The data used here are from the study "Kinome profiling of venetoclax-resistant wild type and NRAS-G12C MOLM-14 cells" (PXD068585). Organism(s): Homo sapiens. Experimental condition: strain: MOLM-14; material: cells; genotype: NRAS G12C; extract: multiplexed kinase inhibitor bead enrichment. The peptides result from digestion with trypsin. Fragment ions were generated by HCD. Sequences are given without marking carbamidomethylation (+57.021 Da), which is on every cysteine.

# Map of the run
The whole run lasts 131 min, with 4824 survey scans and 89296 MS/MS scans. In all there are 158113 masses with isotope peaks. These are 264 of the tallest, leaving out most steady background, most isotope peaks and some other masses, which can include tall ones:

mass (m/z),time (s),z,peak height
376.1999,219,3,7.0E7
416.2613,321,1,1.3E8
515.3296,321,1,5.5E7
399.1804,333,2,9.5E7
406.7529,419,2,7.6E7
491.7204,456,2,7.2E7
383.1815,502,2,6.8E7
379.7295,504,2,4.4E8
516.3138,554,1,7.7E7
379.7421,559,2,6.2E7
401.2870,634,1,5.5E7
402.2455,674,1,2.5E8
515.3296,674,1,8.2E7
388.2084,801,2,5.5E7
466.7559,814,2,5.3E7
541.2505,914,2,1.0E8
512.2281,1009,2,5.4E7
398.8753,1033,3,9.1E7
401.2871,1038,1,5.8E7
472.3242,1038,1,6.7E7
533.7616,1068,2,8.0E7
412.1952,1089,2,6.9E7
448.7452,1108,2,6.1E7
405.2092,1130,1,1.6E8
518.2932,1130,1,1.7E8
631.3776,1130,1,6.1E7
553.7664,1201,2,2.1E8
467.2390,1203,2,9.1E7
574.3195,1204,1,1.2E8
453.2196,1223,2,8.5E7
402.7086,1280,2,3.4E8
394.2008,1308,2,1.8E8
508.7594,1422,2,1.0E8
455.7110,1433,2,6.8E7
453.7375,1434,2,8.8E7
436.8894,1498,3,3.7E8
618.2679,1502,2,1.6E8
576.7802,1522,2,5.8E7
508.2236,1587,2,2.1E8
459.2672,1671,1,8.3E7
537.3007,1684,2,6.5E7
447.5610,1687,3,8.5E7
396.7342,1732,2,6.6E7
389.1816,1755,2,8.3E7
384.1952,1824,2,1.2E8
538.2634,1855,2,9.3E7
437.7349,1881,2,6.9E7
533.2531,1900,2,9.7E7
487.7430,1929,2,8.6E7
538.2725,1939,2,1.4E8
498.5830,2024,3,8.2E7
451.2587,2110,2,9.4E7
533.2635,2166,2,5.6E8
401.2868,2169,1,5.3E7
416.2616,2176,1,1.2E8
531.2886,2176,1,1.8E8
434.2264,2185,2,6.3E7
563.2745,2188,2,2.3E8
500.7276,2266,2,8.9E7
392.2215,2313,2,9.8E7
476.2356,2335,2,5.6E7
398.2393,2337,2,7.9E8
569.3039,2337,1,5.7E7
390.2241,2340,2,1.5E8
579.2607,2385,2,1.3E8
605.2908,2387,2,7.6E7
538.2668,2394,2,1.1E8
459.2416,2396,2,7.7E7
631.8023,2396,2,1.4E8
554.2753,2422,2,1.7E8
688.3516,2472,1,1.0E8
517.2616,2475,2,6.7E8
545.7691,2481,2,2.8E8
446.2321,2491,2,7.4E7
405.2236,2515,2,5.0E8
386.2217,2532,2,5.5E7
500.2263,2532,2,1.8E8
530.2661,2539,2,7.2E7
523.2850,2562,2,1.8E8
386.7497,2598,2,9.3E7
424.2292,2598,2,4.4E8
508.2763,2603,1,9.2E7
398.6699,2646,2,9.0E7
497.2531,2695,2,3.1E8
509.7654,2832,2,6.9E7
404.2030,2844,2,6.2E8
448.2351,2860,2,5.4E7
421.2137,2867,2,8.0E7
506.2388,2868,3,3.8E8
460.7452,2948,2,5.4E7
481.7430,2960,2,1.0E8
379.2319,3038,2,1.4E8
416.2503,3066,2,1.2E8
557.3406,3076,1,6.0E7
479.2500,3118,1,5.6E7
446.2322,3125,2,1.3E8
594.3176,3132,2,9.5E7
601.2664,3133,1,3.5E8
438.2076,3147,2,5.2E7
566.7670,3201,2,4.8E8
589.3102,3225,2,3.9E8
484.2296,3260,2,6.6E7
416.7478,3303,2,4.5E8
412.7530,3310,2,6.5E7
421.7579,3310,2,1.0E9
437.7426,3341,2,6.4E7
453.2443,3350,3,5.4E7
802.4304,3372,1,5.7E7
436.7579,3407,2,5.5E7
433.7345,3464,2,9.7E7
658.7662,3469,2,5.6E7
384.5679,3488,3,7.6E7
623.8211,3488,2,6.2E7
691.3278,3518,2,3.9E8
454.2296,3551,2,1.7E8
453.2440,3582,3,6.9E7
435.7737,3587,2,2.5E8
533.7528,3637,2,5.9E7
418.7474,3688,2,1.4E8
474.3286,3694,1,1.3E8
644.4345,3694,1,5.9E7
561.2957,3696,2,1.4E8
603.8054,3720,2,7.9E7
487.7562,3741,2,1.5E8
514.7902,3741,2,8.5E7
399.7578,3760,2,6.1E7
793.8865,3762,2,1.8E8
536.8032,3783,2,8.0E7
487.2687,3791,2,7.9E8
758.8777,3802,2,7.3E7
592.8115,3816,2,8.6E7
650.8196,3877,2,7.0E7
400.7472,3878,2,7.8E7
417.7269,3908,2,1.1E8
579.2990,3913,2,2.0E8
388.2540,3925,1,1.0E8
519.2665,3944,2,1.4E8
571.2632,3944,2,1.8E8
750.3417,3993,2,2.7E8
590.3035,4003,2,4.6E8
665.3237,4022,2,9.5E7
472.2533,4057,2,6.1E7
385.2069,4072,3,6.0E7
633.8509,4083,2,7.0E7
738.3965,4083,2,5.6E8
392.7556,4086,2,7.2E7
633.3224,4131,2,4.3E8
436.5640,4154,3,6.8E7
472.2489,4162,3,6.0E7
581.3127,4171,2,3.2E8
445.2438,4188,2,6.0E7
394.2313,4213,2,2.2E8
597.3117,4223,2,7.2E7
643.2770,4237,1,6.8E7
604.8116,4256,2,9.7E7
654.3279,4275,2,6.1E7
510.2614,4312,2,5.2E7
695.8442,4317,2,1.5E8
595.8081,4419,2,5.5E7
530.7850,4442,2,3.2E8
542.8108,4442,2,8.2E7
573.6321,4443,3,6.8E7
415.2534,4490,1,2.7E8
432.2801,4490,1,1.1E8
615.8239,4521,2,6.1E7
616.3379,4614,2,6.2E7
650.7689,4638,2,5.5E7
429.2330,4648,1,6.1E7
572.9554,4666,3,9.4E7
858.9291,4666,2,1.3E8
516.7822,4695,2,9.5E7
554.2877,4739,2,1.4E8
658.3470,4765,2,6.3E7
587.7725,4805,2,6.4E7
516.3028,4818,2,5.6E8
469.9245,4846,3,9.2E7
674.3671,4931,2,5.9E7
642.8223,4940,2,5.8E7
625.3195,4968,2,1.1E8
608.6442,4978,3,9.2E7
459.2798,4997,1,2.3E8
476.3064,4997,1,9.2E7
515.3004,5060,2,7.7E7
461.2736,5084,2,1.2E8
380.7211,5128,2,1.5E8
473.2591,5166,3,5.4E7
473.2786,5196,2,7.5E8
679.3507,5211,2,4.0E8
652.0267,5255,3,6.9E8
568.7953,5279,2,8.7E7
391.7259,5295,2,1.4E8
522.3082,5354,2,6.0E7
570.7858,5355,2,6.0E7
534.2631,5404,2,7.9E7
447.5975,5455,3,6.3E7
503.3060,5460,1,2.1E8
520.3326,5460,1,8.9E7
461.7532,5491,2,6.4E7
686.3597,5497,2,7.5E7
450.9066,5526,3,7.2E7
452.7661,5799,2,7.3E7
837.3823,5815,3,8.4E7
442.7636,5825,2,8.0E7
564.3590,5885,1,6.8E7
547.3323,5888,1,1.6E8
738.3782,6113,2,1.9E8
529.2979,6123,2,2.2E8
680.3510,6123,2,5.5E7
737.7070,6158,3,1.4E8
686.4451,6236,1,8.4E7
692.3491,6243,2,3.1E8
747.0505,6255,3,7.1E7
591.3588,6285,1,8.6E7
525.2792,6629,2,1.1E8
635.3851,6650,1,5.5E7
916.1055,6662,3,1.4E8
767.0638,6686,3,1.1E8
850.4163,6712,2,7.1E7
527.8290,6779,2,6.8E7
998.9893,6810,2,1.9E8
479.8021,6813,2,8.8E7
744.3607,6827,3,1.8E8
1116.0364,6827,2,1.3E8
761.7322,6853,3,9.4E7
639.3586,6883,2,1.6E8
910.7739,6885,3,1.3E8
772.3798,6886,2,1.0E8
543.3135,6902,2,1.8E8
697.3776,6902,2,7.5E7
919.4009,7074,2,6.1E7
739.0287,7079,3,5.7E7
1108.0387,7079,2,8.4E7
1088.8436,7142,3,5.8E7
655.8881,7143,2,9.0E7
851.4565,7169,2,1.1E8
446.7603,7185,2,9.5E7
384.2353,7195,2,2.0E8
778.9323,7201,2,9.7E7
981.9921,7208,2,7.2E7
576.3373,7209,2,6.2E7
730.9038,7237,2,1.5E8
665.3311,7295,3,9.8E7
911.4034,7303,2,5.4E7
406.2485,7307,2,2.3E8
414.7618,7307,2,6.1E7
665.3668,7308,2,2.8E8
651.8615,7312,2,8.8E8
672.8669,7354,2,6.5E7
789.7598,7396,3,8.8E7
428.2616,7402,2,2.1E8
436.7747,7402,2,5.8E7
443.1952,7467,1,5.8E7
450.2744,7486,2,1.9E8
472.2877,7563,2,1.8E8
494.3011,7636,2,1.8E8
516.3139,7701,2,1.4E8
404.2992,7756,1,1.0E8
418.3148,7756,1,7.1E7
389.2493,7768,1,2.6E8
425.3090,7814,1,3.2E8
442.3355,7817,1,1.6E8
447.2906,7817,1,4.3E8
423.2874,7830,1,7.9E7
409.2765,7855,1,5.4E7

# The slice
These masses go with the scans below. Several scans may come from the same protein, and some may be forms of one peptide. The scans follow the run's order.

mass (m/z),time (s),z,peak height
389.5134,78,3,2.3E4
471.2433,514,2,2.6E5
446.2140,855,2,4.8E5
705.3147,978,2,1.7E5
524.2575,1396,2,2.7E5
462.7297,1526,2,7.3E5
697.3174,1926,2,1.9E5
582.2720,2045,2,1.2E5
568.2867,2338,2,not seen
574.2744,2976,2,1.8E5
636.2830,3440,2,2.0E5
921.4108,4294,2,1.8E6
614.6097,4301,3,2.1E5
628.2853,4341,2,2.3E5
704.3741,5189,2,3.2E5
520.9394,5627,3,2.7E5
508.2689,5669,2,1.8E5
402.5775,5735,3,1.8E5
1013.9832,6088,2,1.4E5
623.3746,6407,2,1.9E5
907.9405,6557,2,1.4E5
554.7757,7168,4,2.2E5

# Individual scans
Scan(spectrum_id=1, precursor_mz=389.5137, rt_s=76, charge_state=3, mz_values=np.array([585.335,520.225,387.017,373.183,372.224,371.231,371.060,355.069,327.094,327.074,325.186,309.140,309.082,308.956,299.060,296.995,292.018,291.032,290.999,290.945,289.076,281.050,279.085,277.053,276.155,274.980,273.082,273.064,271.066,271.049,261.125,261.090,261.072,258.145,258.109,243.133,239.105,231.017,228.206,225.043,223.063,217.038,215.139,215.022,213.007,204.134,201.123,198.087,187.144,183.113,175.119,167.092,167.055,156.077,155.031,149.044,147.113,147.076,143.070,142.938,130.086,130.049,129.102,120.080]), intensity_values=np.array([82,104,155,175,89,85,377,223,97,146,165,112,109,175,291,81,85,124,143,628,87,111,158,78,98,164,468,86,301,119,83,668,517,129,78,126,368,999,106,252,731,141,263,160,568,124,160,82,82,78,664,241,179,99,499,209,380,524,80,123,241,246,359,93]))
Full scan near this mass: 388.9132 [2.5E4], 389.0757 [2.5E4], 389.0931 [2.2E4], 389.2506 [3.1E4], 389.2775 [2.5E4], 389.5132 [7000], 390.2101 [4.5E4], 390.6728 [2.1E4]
Peak assignments: -
Candidate: not identified

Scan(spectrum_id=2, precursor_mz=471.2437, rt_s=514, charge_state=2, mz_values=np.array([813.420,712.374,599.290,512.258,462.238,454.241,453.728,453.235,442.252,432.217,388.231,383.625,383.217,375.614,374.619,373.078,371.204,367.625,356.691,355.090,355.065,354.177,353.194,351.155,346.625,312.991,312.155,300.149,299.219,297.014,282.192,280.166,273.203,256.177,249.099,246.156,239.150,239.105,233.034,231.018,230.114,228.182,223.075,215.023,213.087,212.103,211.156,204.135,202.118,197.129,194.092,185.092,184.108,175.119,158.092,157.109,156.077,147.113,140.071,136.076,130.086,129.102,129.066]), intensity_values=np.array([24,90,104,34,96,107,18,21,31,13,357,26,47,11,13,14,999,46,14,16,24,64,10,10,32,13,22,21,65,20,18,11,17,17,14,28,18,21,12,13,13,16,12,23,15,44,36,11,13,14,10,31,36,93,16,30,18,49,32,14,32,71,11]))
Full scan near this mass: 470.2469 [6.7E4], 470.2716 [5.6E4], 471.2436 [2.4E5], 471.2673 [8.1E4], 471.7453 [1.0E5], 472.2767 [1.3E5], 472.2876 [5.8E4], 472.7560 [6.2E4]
Peak assignments:
m/z 157.109: y1-H2O
m/z 158.092: y1-NH3
m/z 175.119: y1
m/z 202.118: a2
m/z 212.103: b2-H2O
m/z 213.087: b2-NH3
m/z 230.114: b2
m/z 246.156: y2
m/z 300.149: y5^2
m/z 356.691: y6^2
m/z 383.217: y3
m/z 462.238: precursor-H2O^2
m/z 512.258: y4
m/z 599.290: y5
m/z 712.374: y6
m/z 813.420: y7
Candidate: QTLSEHAR, confident, 99%
From: Atypical kinase COQ8A, mitochondrial (COQ8A, Q8NI60)

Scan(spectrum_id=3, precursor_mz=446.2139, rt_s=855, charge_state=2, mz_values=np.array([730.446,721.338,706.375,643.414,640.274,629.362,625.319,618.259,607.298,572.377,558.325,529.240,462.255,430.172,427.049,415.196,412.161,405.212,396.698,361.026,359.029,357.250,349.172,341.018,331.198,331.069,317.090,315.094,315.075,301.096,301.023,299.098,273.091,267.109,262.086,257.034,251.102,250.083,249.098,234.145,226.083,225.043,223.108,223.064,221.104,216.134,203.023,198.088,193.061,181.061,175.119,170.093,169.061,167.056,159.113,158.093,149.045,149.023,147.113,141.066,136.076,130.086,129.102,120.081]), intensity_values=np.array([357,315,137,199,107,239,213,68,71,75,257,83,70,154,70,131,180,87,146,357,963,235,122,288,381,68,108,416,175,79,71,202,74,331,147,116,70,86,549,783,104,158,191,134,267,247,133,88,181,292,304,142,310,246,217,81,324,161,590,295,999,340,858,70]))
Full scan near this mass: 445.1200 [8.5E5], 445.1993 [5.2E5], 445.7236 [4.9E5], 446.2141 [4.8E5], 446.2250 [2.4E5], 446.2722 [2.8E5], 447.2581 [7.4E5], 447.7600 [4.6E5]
Peak assignments:
m/z 129.102: y1-H2O
m/z 130.086: y1-NH3
m/z 136.076: imm(Y)
m/z 147.113: y1
m/z 216.134: y2-H2O
m/z 234.145: y2
m/z 249.098: b2-H2O
m/z 267.109: b2
m/z 349.172: y3
m/z 412.161: b3-H2O
m/z 430.172: b3
m/z 462.255: y4
m/z 529.240: internal HYLD
m/z 625.319: y5
m/z 640.274: b5-H2O
Candidate: EHYLDSK, confident, 99%
From: Conserved oligomeric Golgi complex subunit 3 (COG3, Q96JB2)

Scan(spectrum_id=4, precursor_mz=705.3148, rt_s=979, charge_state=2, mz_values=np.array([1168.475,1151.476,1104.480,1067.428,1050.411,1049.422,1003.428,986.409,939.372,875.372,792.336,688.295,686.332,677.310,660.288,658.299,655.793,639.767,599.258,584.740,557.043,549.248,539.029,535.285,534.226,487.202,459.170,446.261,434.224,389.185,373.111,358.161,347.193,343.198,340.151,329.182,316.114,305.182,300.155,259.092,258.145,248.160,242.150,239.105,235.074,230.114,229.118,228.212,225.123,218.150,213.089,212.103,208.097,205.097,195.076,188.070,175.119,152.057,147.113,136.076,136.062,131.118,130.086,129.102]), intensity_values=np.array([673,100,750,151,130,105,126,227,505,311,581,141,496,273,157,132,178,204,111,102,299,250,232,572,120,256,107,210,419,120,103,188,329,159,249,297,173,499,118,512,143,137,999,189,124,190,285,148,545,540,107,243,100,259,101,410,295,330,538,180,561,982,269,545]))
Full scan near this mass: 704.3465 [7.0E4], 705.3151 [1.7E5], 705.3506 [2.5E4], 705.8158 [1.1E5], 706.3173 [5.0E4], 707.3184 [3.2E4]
Peak assignments:
m/z 129.102: y1-H2O
m/z 130.086: y1-NH3
m/z 147.113: y1
m/z 225.123: b2-NH3
m/z 242.150: b2
m/z 248.160: y2
m/z 305.182: y3
m/z 343.198: b3
m/z 434.224: y4
m/z 549.248: y5
m/z 584.740: y10^2
m/z 639.767: y11-H2O^2
m/z 660.288: y6-NH3
m/z 677.310: y6
m/z 792.336: y7
m/z 875.372: y8-CH4SO
m/z 939.372: y8
m/z 1003.428: y9-CH4SO
m/z 1049.422: y9-H2O
m/z 1050.411: y9-NH3
m/z 1067.428: y9
m/z 1104.480: y10-CH4SO
m/z 1168.475: y10
Candidate: LQTQM(ox)DQDEGTK, confident, 99%
From: Conserved oligomeric Golgi complex subunit 3 (COG3, Q96JB2)

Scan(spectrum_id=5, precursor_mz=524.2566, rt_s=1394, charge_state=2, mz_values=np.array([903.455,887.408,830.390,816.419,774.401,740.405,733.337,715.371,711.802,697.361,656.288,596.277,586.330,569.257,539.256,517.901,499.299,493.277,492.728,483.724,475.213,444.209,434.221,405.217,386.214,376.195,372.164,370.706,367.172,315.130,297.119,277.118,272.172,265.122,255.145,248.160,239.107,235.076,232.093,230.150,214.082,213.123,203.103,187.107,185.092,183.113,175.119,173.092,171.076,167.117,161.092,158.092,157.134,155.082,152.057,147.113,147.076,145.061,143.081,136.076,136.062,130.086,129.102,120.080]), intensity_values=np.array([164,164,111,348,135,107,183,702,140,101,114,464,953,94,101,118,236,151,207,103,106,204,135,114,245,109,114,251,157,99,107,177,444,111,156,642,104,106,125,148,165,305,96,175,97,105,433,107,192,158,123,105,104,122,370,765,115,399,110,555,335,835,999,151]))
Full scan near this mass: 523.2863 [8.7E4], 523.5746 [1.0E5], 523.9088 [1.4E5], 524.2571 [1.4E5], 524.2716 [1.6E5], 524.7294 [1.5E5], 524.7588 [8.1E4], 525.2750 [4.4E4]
Peak assignments:
m/z 145.061: b2
m/z 158.092: y1-NH3
m/z 175.119: y1
m/z 214.082: b3-H2O
m/z 232.093: b3
m/z 255.145: y2-NH3
m/z 272.172: y2
m/z 315.130: b4-H2O
m/z 386.214: y3
m/z 444.209: internal ESLN
m/z 499.299: y4
m/z 586.330: y5
m/z 697.361: y6-H2O
m/z 715.371: y6
m/z 816.419: y7
m/z 903.455: y8
Candidate: SGSTESLNPR, confident, 99%
From: Conserved oligomeric Golgi complex subunit 3 (COG3, Q96JB2)

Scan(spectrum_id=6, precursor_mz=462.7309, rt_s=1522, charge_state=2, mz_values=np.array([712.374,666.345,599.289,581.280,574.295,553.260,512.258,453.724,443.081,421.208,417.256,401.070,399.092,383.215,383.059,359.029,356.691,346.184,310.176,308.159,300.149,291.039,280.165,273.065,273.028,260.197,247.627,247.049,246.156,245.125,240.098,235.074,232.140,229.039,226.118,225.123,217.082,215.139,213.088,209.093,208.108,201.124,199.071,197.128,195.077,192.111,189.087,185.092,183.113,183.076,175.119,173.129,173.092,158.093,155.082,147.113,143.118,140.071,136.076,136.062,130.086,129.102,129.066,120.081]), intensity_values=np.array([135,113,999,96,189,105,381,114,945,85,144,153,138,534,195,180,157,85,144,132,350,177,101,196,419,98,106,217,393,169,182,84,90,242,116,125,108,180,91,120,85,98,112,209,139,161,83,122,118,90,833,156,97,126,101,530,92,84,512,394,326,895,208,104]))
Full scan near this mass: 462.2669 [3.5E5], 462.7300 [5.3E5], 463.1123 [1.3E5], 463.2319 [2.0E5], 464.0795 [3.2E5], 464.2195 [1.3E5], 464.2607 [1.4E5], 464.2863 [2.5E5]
Against scan 2, this peptide measures about 17.03 Da lighter. Shared peaks include that scan's y1, y2, y3, y4, y5, y5^2, y6 and y6^2. Shifted by that mass: that scan's b2 to 213.088.
Peak assignments:
m/z 158.093: y1-NH3
m/z 175.119: y1
m/z 185.092: a2
m/z 195.077: b2-H2O
m/z 213.088: b2
m/z 246.156: y2
m/z 247.627: y4-H2O^2
m/z 300.149: y5^2
m/z 308.159: b3-H2O
m/z 356.691: y6^2
m/z 383.215: y3
m/z 453.724: precursor-H2O^2
m/z 512.258: y4
m/z 581.280: y5-H2O
m/z 599.289: y5
m/z 712.374: y6
Candidate: (pyro)-QTLSEHAR, confident, 99%
From: Atypical kinase COQ8A, mitochondrial (COQ8A, Q8NI60)

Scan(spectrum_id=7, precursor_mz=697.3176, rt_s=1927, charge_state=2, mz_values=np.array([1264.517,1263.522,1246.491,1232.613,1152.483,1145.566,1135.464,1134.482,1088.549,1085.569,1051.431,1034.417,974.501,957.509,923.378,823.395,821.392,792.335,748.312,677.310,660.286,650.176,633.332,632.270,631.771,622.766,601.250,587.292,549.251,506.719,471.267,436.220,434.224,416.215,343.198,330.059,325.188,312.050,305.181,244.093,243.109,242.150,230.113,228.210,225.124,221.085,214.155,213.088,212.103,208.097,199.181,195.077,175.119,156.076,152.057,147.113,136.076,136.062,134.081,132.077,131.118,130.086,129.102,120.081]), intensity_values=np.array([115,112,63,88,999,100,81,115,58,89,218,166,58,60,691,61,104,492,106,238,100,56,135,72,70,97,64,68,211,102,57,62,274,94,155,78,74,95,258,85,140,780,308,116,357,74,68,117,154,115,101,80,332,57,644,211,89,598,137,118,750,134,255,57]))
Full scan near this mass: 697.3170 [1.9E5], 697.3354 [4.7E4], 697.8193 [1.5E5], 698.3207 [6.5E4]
Compared with scan 4, the neutral mass is about 15.99 Da lighter. Shared peaks include that scan's b2, b3, y1, y3, y4, y5, y6 and y7. Moved by the same mass: scan 4's y8 to 923.378, y9 to 1051.431, y10 to 1152.483.
Peak assignments:
m/z 129.102: y1-H2O
m/z 130.086: y1-NH3
m/z 147.113: y1
m/z 212.103: internal QT-H2O
m/z 214.155: a2
m/z 225.124: b2-NH3
m/z 230.113: internal QT
m/z 242.150: b2
m/z 244.093: internal DQ
m/z 305.181: y3
m/z 325.188: b3-H2O
m/z 343.198: b3
m/z 416.215: y4-H2O
m/z 434.224: y4
m/z 549.251: y5
m/z 631.771: y11-H2O^2
m/z 632.270: y11-H2O^2 isotope
m/z 660.286: y6-NH3
m/z 677.310: y6
m/z 792.335: y7
m/z 923.378: y8
m/z 1034.417: y9-NH3
m/z 1051.431: y9
m/z 1134.482: y10-H2O
m/z 1135.464: y10-NH3
m/z 1152.483: y10
m/z 1263.522: y11-NH3
m/z 1264.517: y11-NH3 isotope
Candidate: LQTQMDQDEGTK, confident, 99%
From: Conserved oligomeric Golgi complex subunit 3 (COG3, Q96JB2)

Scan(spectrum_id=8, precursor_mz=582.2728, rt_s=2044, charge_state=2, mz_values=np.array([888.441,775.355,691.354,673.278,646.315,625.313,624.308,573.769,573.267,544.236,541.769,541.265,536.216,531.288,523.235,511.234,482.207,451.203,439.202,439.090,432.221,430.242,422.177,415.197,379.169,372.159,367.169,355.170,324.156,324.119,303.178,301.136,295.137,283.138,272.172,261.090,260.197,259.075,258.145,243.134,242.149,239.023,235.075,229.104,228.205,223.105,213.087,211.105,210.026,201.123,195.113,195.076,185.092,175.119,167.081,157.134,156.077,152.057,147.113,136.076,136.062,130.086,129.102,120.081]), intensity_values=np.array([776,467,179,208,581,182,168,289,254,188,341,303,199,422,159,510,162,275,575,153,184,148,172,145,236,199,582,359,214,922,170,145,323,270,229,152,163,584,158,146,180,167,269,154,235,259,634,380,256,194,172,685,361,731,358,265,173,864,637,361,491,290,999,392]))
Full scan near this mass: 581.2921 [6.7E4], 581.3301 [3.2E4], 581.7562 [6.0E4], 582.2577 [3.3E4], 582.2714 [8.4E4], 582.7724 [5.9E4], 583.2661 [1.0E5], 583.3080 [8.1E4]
Peak assignments:
m/z 175.119: y1
m/z 259.075: b2-NH3
m/z 372.159: b3-NH3
m/z 415.197: y3-NH3
m/z 432.221: y3
m/z 531.288: y4
m/z 573.267: precursor-H2O^2
m/z 573.769: precursor-H2O^2 isotope
m/z 646.315: y5
m/z 775.355: y6
m/z 888.441: y7
Candidate: QM(ox)LEDVQER, confident, 99%
From: Conserved oligomeric Golgi complex subunit 3 (COG3, Q96JB2)

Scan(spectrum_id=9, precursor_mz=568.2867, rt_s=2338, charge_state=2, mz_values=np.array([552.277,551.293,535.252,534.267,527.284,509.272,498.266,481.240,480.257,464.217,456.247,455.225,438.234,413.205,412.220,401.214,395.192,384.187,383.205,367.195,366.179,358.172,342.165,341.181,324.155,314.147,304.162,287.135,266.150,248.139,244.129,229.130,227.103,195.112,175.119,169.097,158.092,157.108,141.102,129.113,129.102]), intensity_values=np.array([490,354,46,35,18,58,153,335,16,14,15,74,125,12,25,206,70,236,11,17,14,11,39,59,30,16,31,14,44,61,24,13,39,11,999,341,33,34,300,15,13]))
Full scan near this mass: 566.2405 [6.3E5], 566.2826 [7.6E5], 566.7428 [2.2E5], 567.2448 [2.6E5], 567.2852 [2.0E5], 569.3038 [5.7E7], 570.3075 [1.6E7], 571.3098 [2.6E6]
Peak assignments: -
Candidate: none found

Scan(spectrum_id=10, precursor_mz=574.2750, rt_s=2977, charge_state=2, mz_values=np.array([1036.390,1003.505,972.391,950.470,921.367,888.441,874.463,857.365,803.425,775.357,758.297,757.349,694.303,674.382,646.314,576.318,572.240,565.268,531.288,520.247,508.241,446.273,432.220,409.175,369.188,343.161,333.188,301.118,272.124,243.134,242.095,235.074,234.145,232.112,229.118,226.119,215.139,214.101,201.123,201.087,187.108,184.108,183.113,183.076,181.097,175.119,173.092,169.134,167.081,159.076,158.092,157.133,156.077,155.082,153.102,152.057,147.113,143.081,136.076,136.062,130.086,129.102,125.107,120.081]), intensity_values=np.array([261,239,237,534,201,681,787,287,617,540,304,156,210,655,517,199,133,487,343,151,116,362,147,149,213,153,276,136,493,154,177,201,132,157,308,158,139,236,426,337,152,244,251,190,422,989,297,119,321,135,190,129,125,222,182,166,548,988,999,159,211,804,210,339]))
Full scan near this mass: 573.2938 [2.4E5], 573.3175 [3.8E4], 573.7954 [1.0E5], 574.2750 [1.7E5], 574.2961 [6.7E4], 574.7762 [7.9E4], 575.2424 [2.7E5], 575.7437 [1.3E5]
Against scan 8, this peptide measures about 16.00 Da lighter. Shared peaks include scan 8's y1, y3, y4, y5, y6 and y7.
Peak assignments:
m/z 158.092: y1-NH3
m/z 175.119: y1
m/z 232.112: a2
m/z 242.095: b2-H2O
m/z 432.220: y3
m/z 531.288: y4
m/z 565.268: precursor-H2O^2
m/z 646.314: y5
m/z 757.349: y6-H2O
m/z 775.357: y6
m/z 888.441: y7
Candidate: QMLEDVQER, confident, 99%
From: Conserved oligomeric Golgi complex subunit 3 (COG3, Q96JB2)
Further peaks fit a co-eluting peptide: AAEAEVELSAR (2+, m/z 573.29): b2 143.081, b3 272.124, y3 333.188, b4 343.161, y4 446.273, y6 674.382, y7 803.425, y8 874.463, y9 1003.505

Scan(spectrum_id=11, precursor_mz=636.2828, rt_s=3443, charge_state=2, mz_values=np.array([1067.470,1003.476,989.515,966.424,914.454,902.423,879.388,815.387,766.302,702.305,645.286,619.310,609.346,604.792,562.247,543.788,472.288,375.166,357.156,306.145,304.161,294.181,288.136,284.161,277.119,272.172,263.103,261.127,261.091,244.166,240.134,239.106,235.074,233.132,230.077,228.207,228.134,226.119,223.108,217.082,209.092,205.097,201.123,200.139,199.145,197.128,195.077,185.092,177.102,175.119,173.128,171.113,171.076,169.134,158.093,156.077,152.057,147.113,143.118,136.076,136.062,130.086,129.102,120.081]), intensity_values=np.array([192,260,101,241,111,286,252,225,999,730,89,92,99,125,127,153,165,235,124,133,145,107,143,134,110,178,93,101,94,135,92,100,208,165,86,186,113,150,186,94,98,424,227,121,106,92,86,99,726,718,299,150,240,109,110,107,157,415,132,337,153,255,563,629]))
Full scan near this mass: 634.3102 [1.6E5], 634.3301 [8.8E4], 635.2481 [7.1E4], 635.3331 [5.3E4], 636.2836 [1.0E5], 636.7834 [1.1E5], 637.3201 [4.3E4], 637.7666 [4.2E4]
Peak assignments:
m/z 120.081: imm(F)
m/z 158.093: y1-NH3
m/z 175.119: y1
m/z 177.102: a2
m/z 205.097: b2
m/z 288.136: b3-H2O
m/z 304.161: y2
m/z 306.145: b3
m/z 375.166: b4-H2O
m/z 562.247: y4
m/z 645.286: y5-CH4SO
m/z 702.305: y6-CH4SO
m/z 766.302: y6
m/z 815.387: y7-CH4SO
m/z 879.388: y7
m/z 902.423: y8-CH4SO
m/z 966.424: y8
m/z 1067.470: y9
Candidate: GFTSLGM(ox)EEER, confident, 99%
From: Conserved oligomeric Golgi complex subunit 3 (COG3, Q96JB2)

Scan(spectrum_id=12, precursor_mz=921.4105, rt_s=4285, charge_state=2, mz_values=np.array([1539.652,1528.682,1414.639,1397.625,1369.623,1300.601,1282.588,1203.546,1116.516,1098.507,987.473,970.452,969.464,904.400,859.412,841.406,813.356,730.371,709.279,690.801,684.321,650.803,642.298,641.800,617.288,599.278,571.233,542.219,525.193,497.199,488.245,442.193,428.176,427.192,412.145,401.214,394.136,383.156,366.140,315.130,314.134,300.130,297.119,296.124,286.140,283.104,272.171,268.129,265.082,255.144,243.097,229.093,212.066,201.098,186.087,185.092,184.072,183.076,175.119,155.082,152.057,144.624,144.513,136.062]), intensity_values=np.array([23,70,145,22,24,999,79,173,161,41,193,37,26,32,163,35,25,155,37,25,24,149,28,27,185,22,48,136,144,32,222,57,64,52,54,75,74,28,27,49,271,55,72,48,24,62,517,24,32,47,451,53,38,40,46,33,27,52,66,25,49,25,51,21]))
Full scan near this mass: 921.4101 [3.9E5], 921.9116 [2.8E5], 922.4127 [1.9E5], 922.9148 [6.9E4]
Peak assignments:
m/z 175.119: y1
m/z 185.092: internal PS
m/z 186.087: internal AN
m/z 201.098: internal NN-CO
m/z 229.093: internal NN
m/z 243.097: b2
m/z 255.144: y2-NH3
m/z 272.171: y2
m/z 286.140: a3
m/z 296.124: b3-H2O
m/z 297.119: internal EAN-H2O
m/z 300.130: internal ANN
m/z 314.134: b3
m/z 315.130: internal EAN
m/z 401.214: y3
m/z 428.176: b4
m/z 442.193: internal PSEQ
m/z 488.245: y4
m/z 525.193: b5-NH3
m/z 542.219: b5
m/z 571.233: internal PSEQE
m/z 599.278: y5-H2O
m/z 617.288: y5
m/z 641.800: y11-H2O^2
m/z 642.298: y11-H2O^2 isotope
m/z 650.803: y11^2
m/z 684.321: internal PSEQEL
m/z 709.279: b7-NH3
m/z 730.371: y6
m/z 841.406: y7-H2O
m/z 859.412: y7
m/z 969.464: y8-H2O
m/z 970.452: y8-NH3
m/z 987.473: y8
m/z 1098.507: y9-H2O
m/z 1116.516: y9
m/z 1203.546: y10
m/z 1282.588: y11-H2O
m/z 1300.601: y11
m/z 1397.625: y12-NH3
m/z 1414.639: y12
m/z 1528.682: y13
Candidate: (ac)-AEANNPSEQELESEPR, confident, 99%
From: Isoform 2 of Serine/threonine-protein kinase N1 (PKN1, Q16512-2)

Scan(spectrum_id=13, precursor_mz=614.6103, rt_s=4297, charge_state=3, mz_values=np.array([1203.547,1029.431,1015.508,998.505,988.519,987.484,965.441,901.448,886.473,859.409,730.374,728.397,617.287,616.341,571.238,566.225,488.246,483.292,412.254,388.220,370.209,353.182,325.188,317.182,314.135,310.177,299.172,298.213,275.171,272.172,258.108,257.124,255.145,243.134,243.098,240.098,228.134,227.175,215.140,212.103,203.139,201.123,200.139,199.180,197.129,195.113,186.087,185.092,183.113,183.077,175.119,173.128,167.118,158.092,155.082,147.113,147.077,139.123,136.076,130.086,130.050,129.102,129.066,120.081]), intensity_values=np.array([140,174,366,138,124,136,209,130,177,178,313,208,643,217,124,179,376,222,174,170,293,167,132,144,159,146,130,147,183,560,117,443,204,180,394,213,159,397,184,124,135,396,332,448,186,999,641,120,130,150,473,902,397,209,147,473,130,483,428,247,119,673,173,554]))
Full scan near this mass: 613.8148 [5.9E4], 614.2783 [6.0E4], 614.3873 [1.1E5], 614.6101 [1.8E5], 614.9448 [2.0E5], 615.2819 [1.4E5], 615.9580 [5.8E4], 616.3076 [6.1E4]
The same neutral mass as scan 12, at another charge and at about the same time. Recurring here: that scan's y1, y2, y4, y5, y6, y7, y8 and y10.
Peak assignments:
m/z 158.092: y1-NH3
m/z 175.119: y1
m/z 243.098: b2
m/z 255.145: y2-NH3
m/z 272.172: y2
m/z 314.135: b3
m/z 488.246: y4
m/z 571.238: internal PSEQE
m/z 617.287: y5
m/z 730.374: y6
m/z 859.409: y7
m/z 987.484: y8
m/z 1203.547: y10
Candidate: (ac)-AEANNPSEQELESEPR, confident, 99%
From: Isoform 2 of Serine/threonine-protein kinase N1 (PKN1, Q16512-2)

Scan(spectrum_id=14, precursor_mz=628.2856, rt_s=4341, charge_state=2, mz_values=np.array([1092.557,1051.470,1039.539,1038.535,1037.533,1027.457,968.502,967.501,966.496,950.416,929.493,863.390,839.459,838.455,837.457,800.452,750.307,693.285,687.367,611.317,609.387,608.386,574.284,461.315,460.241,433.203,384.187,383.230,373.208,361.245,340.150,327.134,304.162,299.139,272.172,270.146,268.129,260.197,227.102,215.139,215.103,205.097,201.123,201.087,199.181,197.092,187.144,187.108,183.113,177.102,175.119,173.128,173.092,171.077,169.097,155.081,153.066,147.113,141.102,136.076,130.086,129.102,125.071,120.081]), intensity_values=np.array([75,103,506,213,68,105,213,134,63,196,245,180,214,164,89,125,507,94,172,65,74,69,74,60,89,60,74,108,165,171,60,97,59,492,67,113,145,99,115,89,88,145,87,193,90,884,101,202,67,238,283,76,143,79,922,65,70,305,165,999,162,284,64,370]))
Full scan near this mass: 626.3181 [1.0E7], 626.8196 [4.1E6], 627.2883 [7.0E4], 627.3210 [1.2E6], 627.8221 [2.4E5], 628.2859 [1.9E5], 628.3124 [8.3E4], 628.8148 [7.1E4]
Compared with scan 11, the neutral mass is about 15.99 Da lighter. Shared peaks include that scan's b2, y1 and y2. Shifted by that mass: that scan's y6 to 750.307, y7 to 863.390, y8 to 950.416, y9 to 1051.470.
Peak assignments:
m/z 120.081: imm(F)
m/z 175.119: y1
m/z 177.102: a2
m/z 205.097: b2
m/z 304.162: y2
m/z 433.203: y3
m/z 693.285: y5
m/z 750.307: y6
m/z 863.390: y7
m/z 950.416: y8
m/z 1051.470: y9
Candidate: GFTSLGMEEER, confident, 99%
From: Conserved oligomeric Golgi complex subunit 3 (COG3, Q96JB2)

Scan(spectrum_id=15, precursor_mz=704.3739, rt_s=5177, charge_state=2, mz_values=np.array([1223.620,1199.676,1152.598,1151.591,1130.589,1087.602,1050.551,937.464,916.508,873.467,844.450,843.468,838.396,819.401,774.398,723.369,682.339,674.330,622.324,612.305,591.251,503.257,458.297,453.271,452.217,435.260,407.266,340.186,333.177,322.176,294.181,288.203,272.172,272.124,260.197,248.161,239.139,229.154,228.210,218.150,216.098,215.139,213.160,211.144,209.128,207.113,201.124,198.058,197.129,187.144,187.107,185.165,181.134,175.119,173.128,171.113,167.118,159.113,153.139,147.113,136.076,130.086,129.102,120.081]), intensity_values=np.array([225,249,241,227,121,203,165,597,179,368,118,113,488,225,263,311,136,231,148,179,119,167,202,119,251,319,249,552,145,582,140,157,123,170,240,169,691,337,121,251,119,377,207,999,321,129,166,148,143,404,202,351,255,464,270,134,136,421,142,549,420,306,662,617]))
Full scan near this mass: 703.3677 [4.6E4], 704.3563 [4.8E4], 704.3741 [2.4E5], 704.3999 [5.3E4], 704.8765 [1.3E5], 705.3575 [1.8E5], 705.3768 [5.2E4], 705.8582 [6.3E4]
Peak assignments:
m/z 129.102: y1-H2O
m/z 130.086: y1-NH3
m/z 147.113: y1
m/z 185.165: a2
m/z 213.160: b2
m/z 260.197: y2
m/z 916.508: y8
m/z 1130.589: y10-CH4SO
Candidate: LVMM(ox)EQIAQSLK selected as M+1, tentative, 55%; or LVM(ox)MEQIAQSLK selected as M+1, doubtful, 10%; or another sequence or form, doubtful, 35%
From: Conserved oligomeric Golgi complex subunit 3 (COG3, Q96JB2), if the peptide is right

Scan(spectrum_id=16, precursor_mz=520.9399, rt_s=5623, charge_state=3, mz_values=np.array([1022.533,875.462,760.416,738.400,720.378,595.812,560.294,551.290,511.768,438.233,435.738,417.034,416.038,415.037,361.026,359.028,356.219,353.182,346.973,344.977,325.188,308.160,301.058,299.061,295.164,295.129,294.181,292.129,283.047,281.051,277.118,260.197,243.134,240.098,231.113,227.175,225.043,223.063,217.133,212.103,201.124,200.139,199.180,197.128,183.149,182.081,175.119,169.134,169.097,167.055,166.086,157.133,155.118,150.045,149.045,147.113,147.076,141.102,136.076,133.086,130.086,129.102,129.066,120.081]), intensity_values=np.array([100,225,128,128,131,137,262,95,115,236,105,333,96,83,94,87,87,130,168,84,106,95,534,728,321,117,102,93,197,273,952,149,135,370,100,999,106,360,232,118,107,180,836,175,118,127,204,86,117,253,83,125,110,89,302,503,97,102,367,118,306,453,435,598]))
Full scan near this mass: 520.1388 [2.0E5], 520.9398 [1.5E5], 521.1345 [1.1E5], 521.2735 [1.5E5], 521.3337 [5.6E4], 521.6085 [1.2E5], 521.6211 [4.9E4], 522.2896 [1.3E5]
Peak assignments:
m/z 120.081: imm(F)
m/z 129.102: y1-H2O
m/z 130.086: y1-NH3
m/z 147.113: y1
m/z 240.098: b2-H2O
m/z 260.197: y2
m/z 353.182: b3-H2O
m/z 438.233: y7^2
m/z 511.768: y8^2
m/z 551.290: y9-H2O^2
m/z 560.294: y9^2
m/z 595.812: y10^2
m/z 738.400: y6
m/z 875.462: y7
m/z 1022.533: y8
Candidate: EQIAPFHTEFTIK, confident, 99%
From: Conserved oligomeric Golgi complex subunit 3 (COG3, Q96JB2)

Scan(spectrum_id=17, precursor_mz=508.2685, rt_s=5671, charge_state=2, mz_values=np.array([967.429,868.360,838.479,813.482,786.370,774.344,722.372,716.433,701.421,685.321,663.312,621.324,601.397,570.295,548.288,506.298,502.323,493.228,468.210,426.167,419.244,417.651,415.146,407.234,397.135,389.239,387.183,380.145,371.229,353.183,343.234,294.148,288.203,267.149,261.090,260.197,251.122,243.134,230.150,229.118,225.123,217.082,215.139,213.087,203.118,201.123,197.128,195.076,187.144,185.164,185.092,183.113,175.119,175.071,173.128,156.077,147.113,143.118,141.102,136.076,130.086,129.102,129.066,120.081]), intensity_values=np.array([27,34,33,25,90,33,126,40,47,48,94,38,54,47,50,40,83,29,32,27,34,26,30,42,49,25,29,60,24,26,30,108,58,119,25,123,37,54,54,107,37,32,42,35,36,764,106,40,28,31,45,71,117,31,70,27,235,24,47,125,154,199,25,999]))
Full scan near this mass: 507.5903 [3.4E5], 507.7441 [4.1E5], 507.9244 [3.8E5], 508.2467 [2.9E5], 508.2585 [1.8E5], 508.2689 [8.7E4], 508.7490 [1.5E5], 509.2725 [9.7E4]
Peak assignments:
m/z 129.102: y1-H2O
m/z 130.086: y1-NH3
m/z 147.113: y1
m/z 185.092: a2
m/z 195.076: b2-H2O
m/z 213.087: b2
m/z 260.197: y2
m/z 371.229: y3-H2O
m/z 389.239: y3
m/z 397.135: b4-H2O
m/z 415.146: b4
m/z 502.323: y4
m/z 601.397: y5
Candidate: (pyro)-QTDSVLELK, confident, 99%
From: Conserved oligomeric Golgi complex subunit 3 (COG3, Q96JB2)

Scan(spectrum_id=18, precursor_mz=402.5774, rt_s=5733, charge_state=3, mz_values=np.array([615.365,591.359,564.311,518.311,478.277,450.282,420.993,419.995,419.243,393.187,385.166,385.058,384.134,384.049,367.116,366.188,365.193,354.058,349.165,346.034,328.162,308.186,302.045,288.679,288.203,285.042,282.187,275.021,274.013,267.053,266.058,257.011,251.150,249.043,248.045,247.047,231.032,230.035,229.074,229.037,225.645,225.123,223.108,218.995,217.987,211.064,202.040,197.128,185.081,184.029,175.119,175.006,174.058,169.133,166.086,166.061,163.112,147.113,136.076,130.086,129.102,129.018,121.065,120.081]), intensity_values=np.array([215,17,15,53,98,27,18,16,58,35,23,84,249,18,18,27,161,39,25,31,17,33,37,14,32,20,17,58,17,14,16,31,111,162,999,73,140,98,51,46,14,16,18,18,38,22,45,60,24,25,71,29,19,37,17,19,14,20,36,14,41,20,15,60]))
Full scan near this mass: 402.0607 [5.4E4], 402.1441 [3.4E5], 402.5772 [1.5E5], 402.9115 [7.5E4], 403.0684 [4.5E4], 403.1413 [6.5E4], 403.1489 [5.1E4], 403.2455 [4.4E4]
Peak assignments:
m/z 175.119: y1
m/z 251.150: b2
m/z 288.203: y2
m/z 308.186: y5^2
m/z 365.193: b3
m/z 419.243: y3
m/z 450.282: a4
m/z 478.277: b4
m/z 518.311: y4
m/z 591.359: b5
m/z 615.365: y5
Candidate: IHNLIPVMLR, confident, 99%
From: Atypical kinase COQ8A, mitochondrial (COQ8A, Q8NI60)

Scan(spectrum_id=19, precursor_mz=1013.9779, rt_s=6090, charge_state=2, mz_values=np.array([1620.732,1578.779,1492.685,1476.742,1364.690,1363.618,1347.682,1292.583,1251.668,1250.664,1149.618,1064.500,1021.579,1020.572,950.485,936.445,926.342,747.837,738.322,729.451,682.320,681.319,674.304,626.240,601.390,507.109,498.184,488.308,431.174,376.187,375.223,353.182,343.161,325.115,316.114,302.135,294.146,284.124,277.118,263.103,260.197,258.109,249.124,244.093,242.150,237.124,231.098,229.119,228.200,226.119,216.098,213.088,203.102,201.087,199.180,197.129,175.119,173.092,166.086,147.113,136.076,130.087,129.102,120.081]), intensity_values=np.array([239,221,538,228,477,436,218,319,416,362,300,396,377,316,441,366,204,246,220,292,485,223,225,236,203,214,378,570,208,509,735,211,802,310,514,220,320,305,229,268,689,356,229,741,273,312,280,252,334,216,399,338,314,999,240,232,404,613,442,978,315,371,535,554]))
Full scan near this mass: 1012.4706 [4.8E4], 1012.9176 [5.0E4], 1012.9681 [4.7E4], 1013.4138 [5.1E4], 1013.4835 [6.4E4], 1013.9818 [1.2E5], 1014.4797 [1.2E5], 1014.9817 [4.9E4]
Peak assignments:
m/z 120.081: imm(F)
m/z 166.086: y1
m/z 216.098: a2
m/z 237.124: y2
m/z 242.150: internal LGA
m/z 244.093: b2
m/z 294.146: y3
m/z 343.161: b3
m/z 682.320: b12^2
m/z 738.322: b13-NH3^2
m/z 936.445: b8
m/z 1064.500: b9
m/z 1292.583: b11
m/z 1363.618: b12
m/z 1620.732: b14
Candidate: NEVLEDHVQNNAEQLGAF, confident, 99%
From: Conserved oligomeric Golgi complex subunit 3 (COG3, Q96JB2)

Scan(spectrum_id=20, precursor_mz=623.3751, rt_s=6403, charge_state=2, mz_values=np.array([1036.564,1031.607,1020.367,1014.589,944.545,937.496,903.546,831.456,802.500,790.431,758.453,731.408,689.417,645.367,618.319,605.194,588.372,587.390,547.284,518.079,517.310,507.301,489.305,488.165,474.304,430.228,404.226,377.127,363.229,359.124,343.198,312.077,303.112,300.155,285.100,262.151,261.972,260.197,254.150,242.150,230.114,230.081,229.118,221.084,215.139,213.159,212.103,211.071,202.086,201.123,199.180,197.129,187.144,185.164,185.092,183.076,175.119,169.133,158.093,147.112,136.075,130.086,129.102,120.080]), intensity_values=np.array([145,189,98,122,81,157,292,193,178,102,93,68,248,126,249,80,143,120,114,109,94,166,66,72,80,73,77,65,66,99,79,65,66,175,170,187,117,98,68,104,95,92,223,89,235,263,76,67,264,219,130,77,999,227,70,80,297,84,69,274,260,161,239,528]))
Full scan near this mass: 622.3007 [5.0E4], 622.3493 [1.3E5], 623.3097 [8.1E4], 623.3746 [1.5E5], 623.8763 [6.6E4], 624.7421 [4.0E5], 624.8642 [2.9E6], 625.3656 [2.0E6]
Peak assignments:
m/z 129.102: y1-H2O
m/z 130.086: y1-NH3
m/z 147.112: y1
m/z 187.144: a2
m/z 197.129: b2-H2O
m/z 215.139: b2
m/z 260.197: y2
m/z 343.198: b3
m/z 430.228: internal LTSQ
m/z 507.301: y9-H2O^2
m/z 588.372: y5
m/z 689.417: y6
m/z 802.500: y7
m/z 903.546: y8
m/z 1014.589: y9-NH3
m/z 1031.607: y9
Candidate: TLQTLTSQLLK, confident, 99%
From: Conserved oligomeric Golgi complex subunit 3 (COG3, Q96JB2)

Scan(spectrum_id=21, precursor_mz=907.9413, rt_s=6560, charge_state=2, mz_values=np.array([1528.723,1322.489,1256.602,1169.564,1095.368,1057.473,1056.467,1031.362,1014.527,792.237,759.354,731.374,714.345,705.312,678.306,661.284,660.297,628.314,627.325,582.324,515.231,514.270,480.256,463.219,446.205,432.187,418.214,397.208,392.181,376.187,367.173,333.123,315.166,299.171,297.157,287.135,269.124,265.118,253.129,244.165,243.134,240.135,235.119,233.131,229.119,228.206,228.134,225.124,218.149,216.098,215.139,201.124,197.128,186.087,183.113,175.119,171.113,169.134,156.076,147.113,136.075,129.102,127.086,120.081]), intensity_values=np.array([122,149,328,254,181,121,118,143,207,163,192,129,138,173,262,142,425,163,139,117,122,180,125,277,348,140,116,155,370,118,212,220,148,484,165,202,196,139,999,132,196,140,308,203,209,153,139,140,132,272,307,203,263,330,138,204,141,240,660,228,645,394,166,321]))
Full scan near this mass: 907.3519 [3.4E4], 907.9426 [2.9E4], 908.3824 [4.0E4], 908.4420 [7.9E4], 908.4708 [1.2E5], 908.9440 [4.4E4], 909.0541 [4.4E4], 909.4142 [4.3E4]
Peak assignments:
m/z 120.081: imm(F)
m/z 156.076: y1
m/z 171.113: b2
m/z 235.119: y2-H2O
m/z 253.129: y2
m/z 299.171: b3
m/z 333.123: internal GQM(ox)
m/z 367.173: y3
m/z 418.214: a4
m/z 446.205: b4
m/z 480.256: y4
m/z 582.324: b6-CH4SO
m/z 627.325: y5
m/z 628.314: b6-H2O
m/z 1056.467: y9
m/z 1057.473: y9 isotope
m/z 1169.564: y10
m/z 1256.602: y11
Candidate: LGQM(ox)LSIQDDAFINPH, confident, 99%
From: Atypical kinase COQ8A, mitochondrial (COQ8A, Q8NI60)

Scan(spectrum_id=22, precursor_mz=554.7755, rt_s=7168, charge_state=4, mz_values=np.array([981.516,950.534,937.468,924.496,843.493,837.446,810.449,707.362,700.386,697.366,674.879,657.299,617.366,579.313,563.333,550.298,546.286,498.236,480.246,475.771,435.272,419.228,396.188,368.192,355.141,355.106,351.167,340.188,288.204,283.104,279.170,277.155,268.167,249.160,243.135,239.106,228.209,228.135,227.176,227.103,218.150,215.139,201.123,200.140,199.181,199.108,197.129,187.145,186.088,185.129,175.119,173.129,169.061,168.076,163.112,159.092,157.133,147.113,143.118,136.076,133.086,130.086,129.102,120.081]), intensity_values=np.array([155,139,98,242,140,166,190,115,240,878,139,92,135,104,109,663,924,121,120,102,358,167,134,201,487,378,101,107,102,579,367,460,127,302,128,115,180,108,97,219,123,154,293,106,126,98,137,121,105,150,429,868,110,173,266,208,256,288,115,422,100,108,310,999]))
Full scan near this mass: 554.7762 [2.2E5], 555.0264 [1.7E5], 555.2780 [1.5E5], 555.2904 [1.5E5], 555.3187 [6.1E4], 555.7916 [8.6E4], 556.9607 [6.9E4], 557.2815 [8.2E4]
Peak assignments:
m/z 120.081: imm(F)
m/z 173.129: a2
m/z 175.119: y1
m/z 201.123: b2
m/z 419.228: y6^2
m/z 475.771: y7^2
m/z 563.333: y4
m/z 617.366: y10^2
m/z 674.879: y11^2
m/z 700.386: y5
m/z 837.446: y6
m/z 950.534: y7
Candidate: SLEEDM(ox)FDGLILHHLFQR, fairly confident, 90%
From: Gamma-parvin (PARVG, Q9HBI0)

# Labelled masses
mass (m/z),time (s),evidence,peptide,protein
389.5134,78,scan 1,unlabelled,-
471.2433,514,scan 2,QTLSEHAR,COQ8A
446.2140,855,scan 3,EHYLDSK,COG3
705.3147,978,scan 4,LQTQM(ox)DQDEGTK,COG3
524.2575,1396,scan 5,SGSTESLNPR,COG3
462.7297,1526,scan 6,(pyro)-QTLSEHAR,COQ8A
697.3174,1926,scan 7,LQTQMDQDEGTK,COG3
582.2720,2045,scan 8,QM(ox)LEDVQER,COG3
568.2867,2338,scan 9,unlabelled,-
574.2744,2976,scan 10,QMLEDVQER,COG3
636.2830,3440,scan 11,GFTSLGM(ox)EEER,COG3
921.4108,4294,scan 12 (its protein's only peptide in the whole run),(ac)-AEANNPSEQELESEPR,PKN1 (rests on one peptide)
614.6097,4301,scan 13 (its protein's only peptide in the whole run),(ac)-AEANNPSEQELESEPR,PKN1 (rests on one peptide)
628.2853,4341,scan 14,GFTSLGMEEER,COG3
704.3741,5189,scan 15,LVMM(ox)EQIAQSLK selected as M+1 (uncertain),"COG3, if the peptide is right"
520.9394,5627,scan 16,EQIAPFHTEFTIK,COG3
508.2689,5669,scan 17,(pyro)-QTDSVLELK,COG3
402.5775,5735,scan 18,IHNLIPVMLR,COQ8A
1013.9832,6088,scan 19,NEVLEDHVQNNAEQLGAF,COG3
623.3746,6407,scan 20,TLQTLTSQLLK,COG3
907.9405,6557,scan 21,LGQM(ox)LSIQDDAFINPH,COQ8A
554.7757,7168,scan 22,SLEEDM(ox)FDGLILHHLFQR,PARVG

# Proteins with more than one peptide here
- Scans 2, 6, 18 and 21: 3 peptides of Atypical kinase COQ8A, mitochondrial (COQ8A, Q8NI60). These scans cover residues 195-202, 277-292 and 587-596 of its 647 residues.
- Scans 3, 4, 5, 7, 8, 10, 11, 14, 16, 17, 19 and 20: 9 peptides of Conserved oligomeric Golgi complex subunit 3 (COG3, Q96JB2). These scans cover residues 39-47, 91-101, 115-126, 270-280, 432-449, 455-463, 531-540, 621-633 and 680-686 of its 828 residues. Scan 15 may belong here too.